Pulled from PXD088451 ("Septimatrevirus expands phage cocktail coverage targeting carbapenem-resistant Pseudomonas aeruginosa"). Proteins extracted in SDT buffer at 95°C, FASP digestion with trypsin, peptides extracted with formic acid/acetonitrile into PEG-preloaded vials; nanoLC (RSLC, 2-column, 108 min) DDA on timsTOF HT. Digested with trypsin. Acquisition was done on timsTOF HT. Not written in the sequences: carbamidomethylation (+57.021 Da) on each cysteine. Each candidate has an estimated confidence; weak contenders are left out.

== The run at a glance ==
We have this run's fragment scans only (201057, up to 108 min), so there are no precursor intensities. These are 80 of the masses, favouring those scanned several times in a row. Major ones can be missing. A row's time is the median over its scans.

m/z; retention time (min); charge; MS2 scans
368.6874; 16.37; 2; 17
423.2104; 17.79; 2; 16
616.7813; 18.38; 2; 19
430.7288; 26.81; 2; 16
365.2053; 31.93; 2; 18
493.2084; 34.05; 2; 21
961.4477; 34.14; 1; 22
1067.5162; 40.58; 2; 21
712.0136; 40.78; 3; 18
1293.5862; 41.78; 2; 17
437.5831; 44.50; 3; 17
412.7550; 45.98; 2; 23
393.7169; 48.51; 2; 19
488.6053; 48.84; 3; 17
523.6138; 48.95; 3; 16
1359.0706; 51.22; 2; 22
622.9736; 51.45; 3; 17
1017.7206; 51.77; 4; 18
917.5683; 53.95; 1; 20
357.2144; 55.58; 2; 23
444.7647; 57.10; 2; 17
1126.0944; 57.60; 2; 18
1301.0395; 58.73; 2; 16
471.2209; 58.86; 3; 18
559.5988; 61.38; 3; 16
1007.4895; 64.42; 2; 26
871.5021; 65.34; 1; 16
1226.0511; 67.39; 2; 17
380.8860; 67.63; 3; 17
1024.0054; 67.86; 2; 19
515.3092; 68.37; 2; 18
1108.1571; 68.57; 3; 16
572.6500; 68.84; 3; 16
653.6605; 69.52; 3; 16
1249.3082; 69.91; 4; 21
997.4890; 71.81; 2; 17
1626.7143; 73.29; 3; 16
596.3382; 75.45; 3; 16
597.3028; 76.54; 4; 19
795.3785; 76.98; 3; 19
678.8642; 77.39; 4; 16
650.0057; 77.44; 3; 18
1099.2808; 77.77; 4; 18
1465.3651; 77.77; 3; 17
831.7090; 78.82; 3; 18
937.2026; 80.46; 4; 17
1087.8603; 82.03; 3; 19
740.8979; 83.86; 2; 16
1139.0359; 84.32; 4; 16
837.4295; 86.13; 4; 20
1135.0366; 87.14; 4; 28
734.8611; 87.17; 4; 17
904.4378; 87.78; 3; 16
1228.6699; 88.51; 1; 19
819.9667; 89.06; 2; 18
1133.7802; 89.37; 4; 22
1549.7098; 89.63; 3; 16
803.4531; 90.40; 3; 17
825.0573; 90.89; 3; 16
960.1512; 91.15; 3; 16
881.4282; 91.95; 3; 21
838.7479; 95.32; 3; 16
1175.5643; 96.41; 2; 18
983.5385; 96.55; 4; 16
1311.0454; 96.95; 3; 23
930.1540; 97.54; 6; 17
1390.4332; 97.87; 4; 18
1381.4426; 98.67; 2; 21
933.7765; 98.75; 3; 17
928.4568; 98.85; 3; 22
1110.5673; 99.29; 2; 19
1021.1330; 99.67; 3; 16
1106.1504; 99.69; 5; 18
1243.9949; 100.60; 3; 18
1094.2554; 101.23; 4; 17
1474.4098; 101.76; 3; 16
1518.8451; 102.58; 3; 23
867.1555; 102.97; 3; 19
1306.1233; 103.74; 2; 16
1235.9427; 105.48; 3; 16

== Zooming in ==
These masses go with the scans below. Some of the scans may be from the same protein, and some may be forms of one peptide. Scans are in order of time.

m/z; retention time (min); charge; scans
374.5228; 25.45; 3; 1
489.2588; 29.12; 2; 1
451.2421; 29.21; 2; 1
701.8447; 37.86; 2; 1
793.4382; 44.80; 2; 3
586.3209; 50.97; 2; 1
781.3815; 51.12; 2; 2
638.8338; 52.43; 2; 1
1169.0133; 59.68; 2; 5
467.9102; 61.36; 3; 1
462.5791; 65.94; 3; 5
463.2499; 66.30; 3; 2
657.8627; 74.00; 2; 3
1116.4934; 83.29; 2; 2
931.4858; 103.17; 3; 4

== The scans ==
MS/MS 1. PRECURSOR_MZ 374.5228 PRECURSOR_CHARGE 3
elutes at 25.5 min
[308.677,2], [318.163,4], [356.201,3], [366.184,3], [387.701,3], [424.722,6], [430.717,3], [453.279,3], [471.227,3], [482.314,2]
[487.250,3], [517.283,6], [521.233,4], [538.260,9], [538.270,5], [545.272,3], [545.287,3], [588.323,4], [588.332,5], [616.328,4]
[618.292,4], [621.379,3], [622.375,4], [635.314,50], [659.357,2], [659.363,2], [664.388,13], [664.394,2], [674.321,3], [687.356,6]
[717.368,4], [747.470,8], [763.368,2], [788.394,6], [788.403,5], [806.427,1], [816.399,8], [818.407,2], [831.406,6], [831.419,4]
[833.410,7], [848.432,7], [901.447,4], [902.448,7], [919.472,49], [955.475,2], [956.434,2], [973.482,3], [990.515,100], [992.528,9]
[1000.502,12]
Best hit: MAAGRPYAER
Estimated probability: 99%
Interpreted peaks: y9 (990.52), y5 (635.31), y8 (919.47), y4 (538.26), y7 (848.43), y8-17 (902.45), y7-17 (831.41), y7(2+) (424.72), y5(2+) (318.16), y5-17 (618.29), y8-18 (901.45), y4-17 (521.23), y9-17 (973.48), b5 (487.25), y6-17(2+) (387.70), b8 (818.41)

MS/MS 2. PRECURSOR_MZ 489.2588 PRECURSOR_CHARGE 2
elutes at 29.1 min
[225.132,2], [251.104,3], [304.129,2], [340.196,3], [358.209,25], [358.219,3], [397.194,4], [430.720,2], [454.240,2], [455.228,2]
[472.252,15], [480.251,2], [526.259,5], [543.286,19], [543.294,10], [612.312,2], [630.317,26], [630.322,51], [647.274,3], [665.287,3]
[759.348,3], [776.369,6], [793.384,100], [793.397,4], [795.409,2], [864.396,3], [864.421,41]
Best hit: LAYSANPNK
Estimated probability: 99%
Interpreted peaks: y7 (793.38), y6 (630.32), y8 (864.42), y3 (358.21), y5 (543.29), y4 (472.25), y5-17 (526.26), y7(2+) (397.19), y3-18 (340.20), internal YS (251.10), y4-18 (454.24), prec-18(2+) (480.25), y4-17 (455.23), y6-18 (612.31)

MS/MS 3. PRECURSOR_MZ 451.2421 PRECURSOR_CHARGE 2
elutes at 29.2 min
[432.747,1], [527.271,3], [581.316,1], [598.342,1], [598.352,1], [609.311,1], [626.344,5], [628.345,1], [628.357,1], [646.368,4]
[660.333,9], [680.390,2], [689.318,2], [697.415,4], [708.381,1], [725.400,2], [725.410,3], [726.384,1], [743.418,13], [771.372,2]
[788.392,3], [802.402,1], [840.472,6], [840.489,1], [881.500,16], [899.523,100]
Best hit: no confident match

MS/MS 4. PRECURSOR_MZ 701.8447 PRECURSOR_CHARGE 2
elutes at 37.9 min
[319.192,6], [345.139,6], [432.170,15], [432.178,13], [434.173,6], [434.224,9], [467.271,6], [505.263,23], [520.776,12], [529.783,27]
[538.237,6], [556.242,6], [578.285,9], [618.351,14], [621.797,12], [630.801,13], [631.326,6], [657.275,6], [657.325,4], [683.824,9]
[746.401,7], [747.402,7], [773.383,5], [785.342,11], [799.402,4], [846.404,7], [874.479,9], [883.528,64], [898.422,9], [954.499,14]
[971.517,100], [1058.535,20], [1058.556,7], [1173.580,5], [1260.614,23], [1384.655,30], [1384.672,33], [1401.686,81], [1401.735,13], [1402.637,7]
Best hit: AASDSPQQLADTAK
Estimated probability: 99%
Interpreted peaks: y9 (971.52), y10(2+) (529.78), y5 (505.26), y12 (1260.61), b5 (432.17), y9-17 (954.50), y6 (618.35), y12(2+) (630.80), y10-18(2+) (520.78), y12-18(2+) (621.80), b8 (785.34), b9 (898.42), y8 (874.48), y11-18(2+) (578.29), y4 (434.22), y10 (1058.56), y7 (746.40), b7 (657.28), y3 (319.19), b4 (345.14), y11 (1173.58), y13-18(2+) (657.33)

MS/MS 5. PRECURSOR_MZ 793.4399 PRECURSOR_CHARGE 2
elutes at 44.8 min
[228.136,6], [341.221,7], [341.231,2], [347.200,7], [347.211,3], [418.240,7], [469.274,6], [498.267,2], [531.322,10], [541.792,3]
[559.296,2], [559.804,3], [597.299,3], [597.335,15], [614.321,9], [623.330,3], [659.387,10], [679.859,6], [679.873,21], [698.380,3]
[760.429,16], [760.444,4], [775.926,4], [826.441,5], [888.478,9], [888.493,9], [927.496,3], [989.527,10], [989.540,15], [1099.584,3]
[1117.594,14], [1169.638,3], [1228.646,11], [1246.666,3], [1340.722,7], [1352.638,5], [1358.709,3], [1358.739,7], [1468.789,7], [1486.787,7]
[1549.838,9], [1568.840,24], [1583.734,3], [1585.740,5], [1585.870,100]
Best hit: VQLQQTQTQLATAR
Estimated probability: 99%
Interpreted peaks: prec (1585.87), y12(2+) (679.87), y7 (760.43), y9 (989.54), b5 (597.34), y10 (1117.59), y11-17 (1228.65), y5 (531.32), y6 (659.39), y8 (888.49), y11-18(2+) (614.32), b3 (341.22), y13-18 (1468.79), y3 (347.20), y12 (1358.74), b12 (1340.72), y4 (418.24), y13 (1486.79), b2 (228.14), b4 (469.27), b7 (826.44), y11(2+) (623.33), b8 (927.50), y10-18 (1099.58), b6 (698.38), y10(2+) (559.30), internal QLQQ (498.27)

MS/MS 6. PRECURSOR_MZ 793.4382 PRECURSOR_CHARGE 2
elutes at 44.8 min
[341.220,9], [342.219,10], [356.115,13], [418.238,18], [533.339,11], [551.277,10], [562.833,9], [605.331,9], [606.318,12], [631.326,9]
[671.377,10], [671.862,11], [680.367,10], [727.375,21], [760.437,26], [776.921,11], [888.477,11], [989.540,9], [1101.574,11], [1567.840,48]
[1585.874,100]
Same precursor as scan 5 and at about the same time. Recurring here: scan 5's b3, y4, y7, y8 and y9.
Best hit: VQLQQTQTQLATAR
Estimated probability: 90%
Interpreted peaks: prec (1585.87), y7 (760.44), y4 (418.24), y8 (888.48), b6-18 (680.37), y9 (989.54), b3 (341.22)

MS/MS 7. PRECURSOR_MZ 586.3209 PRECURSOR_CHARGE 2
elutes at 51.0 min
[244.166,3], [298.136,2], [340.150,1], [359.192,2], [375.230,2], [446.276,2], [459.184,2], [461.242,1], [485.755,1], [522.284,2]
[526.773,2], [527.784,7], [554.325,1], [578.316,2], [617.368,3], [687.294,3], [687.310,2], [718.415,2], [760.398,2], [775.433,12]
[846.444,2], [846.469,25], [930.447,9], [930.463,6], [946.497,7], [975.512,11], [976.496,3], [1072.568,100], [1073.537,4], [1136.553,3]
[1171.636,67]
Best hit: VPEAGTELSLR
Estimated probability: 99%
Interpreted peaks: y10 (1072.57), prec (1171.64), y8 (846.47), y7 (775.43), y9 (975.51), y10-18(2+) (527.78), y5 (617.37), y6 (718.42)

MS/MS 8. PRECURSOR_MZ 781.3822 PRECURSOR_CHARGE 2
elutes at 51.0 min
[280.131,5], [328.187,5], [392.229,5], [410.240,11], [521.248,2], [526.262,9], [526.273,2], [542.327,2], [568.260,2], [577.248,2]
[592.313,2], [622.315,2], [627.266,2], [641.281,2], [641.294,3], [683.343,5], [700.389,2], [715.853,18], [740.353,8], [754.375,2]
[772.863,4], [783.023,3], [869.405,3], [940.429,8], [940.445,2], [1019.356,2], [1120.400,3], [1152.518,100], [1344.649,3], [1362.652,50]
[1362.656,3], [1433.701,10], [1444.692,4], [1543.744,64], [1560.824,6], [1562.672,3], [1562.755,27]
Best hit: QAPLPDAEVDSTYR
Estimated probability: 99%
Interpreted peaks: y10 (1152.52), y12 (1362.65), b4 (410.24), y13 (1433.70), y4 (526.26), y6 (740.35), b3-17 (280.13), b4-18 (392.23), prec-17(2+) (772.86), y5 (641.29), y7 (869.41), y12-18 (1344.65), internal PDAEVD (627.27), y8 (940.45), y10-17(2+) (568.26), b6 (622.32)

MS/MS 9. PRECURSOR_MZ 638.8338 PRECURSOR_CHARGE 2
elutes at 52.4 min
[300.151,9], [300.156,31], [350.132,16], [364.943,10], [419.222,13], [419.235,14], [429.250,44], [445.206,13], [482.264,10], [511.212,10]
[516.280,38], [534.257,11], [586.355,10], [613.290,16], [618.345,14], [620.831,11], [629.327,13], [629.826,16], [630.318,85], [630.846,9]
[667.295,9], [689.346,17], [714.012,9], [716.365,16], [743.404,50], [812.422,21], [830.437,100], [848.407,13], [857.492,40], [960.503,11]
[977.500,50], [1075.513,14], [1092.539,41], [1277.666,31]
Best hit: LADFSINSPQGK
Estimated probability: 99%
Interpreted peaks: y8 (830.44), y6 (630.32), y7 (743.40), y9 (977.50), y4 (429.25), y10 (1092.54), y5 (516.28), b3 (300.16), y8-18 (812.42), prec-18(2+) (629.83), y6-17 (613.29), y10-17 (1075.51), b8 (848.41), b6-18 (629.33), b5 (534.26)

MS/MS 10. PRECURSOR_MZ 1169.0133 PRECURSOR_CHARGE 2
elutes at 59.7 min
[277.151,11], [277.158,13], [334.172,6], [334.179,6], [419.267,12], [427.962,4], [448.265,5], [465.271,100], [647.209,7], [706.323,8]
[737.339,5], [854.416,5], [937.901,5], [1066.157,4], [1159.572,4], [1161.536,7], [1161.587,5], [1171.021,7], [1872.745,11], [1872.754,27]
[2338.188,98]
Best hit: unidentified

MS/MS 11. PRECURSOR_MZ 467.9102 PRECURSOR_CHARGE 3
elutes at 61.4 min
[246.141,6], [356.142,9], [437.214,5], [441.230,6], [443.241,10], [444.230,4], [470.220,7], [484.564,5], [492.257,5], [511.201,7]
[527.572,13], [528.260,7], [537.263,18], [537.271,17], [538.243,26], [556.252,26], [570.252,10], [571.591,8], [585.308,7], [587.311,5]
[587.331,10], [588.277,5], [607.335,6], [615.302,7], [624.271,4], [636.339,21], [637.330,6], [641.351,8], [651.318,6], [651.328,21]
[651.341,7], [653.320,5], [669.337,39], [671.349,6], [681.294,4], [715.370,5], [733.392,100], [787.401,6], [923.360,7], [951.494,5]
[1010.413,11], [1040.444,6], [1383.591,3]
Best hit: M(ox)AHLSLPVDQFK
Estimated probability: 90%
Interpreted peaks: y6 (733.39), b6 (669.34), b5-18 (538.24), b5 (556.25), b6-18 (651.33), y5 (636.34), y4 (537.26), b3 (356.14), a5 (528.26), b5-64 (492.26), y6-18 (715.37)

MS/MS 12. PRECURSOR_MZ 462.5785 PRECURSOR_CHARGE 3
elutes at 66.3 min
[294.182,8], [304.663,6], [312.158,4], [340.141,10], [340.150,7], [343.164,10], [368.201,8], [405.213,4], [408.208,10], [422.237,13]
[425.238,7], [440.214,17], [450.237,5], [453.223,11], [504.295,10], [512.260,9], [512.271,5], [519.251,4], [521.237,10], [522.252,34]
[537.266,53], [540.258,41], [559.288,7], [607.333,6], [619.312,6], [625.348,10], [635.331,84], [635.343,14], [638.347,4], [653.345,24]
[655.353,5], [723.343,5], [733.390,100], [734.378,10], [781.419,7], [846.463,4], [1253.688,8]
Relative to scan 11, the neutral mass is about 16.00 Da lighter. The peaks in common include that scan's y4 and y6. Shifted by that mass: scan 11's b3 to 340.14, b5 to 540.26, b6 to 653.35.
Best hit: MAHLSLPVDQFK
Estimated probability: 99%
Interpreted peaks: y6 (733.39), b6-18 (635.33), y4 (537.27), b5 (540.26), b5-18 (522.25), b6 (653.35), internal PVDQ (440.21), y3 (422.24), b4 (453.22), a6 (625.35), b3 (340.14), y2 (294.18), b8(2+) (425.24), y5-17 (619.31), y7 (846.46), y4-18 (519.25), y3-17 (405.21)

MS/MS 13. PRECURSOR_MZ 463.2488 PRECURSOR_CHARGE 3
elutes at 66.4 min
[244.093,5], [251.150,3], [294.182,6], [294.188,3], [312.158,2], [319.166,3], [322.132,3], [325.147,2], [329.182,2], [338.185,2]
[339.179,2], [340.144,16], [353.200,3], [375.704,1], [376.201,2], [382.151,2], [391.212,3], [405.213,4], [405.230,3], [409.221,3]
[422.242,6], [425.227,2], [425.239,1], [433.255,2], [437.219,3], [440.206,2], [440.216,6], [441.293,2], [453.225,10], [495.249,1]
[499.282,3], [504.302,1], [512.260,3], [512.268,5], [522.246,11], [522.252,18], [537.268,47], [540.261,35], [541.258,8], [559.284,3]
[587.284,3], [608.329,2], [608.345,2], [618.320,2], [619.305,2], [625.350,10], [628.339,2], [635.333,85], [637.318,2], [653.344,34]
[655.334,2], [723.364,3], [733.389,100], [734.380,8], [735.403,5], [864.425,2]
Best hit: MAHLSLPVDQFK isolated at M+2
Estimated probability: 99%
Interpreted peaks: y6 (733.39), b6-18 (635.33), y4 (537.27), b5 (540.26), b6 (653.34), b5-18 (522.25), b3 (340.14), a6 (625.35), b4 (453.23), y3 (422.24), internal PVDQ (440.22), y2 (294.18), a5 (512.27), internal DQ (244.09), y3-17 (405.21), b3-18 (322.13), internal PVDQF (587.28), internal HL (251.15), internal AHLS (409.22), y5-18 (618.32), y5-17 (619.31), internal HLS (338.19), internal PVD (312.16), b7(2+) (375.70), b8(2+) (425.24)

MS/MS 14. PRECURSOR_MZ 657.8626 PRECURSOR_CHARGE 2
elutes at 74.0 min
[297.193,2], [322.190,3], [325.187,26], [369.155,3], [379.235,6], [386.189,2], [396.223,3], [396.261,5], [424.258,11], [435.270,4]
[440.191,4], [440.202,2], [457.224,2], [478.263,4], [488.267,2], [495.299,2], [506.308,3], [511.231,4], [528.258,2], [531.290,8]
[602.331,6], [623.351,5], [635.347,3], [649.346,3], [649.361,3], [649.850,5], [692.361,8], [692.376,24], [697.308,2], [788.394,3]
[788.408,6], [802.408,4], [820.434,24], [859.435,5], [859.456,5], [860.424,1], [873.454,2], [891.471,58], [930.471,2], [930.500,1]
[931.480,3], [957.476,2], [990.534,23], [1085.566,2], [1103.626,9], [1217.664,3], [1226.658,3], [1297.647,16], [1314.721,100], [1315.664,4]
Best hit: PNLVAQGEALFR
Estimated probability: 99%
Interpreted peaks: prec (1314.72), y8 (891.47), b3 (325.19), y6 (692.38), y7 (820.43), y9 (990.53), b4 (424.26), y10 (1103.63), b6 (623.35), a4 (396.26), prec-17(2+) 13C (649.85), y7-18 (802.41), y3 (435.27), b5-17 (478.26), y4 (506.31), prec-17(2+) (649.35), y2 (322.19), y5 (635.35), y11 (1217.66), y8-18 (873.45), b5 (495.30), a3 (297.19)

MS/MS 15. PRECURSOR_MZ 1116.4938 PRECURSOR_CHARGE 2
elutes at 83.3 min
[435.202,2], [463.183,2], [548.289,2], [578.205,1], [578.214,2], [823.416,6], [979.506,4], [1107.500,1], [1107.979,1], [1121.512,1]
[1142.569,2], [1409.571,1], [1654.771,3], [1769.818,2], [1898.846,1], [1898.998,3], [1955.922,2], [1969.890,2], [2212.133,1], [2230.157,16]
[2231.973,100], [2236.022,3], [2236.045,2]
Best hit: FDAEDPDNWYGVGFAICQK
Estimated probability: 99%
Interpreted peaks: prec (2231.97), y7 (823.42), y9 (979.51), y14 (1654.77), y3 (435.20), y4 (548.29), y10 (1142.57), b4 (463.18), y15 (1769.82), y17 (1969.89), b5 (578.21), prec-18(2+) (1107.50), y16 (1898.85), b12 (1409.57), prec-17(2+) (1107.98)

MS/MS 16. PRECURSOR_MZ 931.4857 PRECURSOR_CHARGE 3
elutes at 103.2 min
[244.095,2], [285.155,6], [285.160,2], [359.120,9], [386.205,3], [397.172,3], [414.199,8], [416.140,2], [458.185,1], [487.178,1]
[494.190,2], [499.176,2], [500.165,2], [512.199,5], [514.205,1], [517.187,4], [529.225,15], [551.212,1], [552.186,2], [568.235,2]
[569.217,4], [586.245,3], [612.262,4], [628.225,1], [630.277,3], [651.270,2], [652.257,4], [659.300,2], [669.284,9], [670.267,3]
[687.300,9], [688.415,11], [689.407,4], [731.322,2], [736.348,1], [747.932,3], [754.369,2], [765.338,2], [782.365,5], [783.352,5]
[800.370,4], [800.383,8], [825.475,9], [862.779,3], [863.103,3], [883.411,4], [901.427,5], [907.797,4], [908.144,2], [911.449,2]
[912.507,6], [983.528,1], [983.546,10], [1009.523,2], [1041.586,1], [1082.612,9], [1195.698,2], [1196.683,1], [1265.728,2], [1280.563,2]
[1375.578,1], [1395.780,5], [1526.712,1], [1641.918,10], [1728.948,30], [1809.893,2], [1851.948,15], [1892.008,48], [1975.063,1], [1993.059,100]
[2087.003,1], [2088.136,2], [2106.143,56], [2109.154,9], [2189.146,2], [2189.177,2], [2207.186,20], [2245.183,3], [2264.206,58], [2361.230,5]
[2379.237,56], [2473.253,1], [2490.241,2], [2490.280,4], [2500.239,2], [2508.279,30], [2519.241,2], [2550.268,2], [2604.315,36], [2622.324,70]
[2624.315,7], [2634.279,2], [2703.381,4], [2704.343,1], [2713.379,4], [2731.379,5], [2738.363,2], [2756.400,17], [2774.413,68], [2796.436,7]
Best hit: AVNEDGTLTYSFVEALVASHPGFIVR
Estimated probability: 99%
Interpreted peaks: y18 (1993.06), y24 (2622.32), y21 (2264.21), y19 (2106.14), y22 (2379.24), y17 (1892.01), y24-18 (2604.32), y16 (1728.95), y23 (2508.28), y20 (2207.19), b5 (529.23), y6 (688.42), y9 (983.55), y15 (1641.92), b7 (687.30), b7-18 (669.28), y10 (1082.61), internal NED (359.12), y7 (825.48), b4 (414.20), b8 (800.38), y8 (912.51), b3 (285.16), y22-18 (2361.23), b8-17 (783.35), b5-17 (512.20), b8-18 (782.37), b9 (901.43), y13 (1395.78), y23-18 (2490.28), b6-17 (569.22), y25(3+) (907.80), b9-18 (883.41), y25-18 (2703.38), a4 (386.21), y14(2+) (747.93), b6 (586.25), b4-17 (397.17), b7-17 (670.27), b17 (1809.89), y11 (1195.70), y19-18 (2088.14), a7 (659.30), internal NE (244.10), b6-18 (568.24), internal NEDG (416.14), y20-18 (2189.18), b24 (2519.24), internal VNED (458.19), y25-17 (2704.34), y18-18 (1975.06), b14 (1526.71), b20-18 (2087.00)

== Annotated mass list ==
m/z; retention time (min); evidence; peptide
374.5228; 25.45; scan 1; MAAGRPYAER
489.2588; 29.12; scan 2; LAYSANPNK
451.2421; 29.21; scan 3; unlabelled
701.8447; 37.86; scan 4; AASDSPQQLADTAK
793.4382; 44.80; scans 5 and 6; VQLQQTQTQLATAR
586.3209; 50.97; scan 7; VPEAGTELSLR
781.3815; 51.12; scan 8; QAPLPDAEVDSTYR
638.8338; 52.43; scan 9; LADFSINSPQGK
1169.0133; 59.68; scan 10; unlabelled
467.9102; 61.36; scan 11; M(ox)AHLSLPVDQFK
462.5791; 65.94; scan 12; MAHLSLPVDQFK
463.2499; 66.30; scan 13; MAHLSLPVDQFK isolated at M+2
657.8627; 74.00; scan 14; PNLVAQGEALFR
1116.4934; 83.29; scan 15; FDAEDPDNWYGVGFAICQK
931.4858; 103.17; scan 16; AVNEDGTLTYSFVEALVASHPGFIVR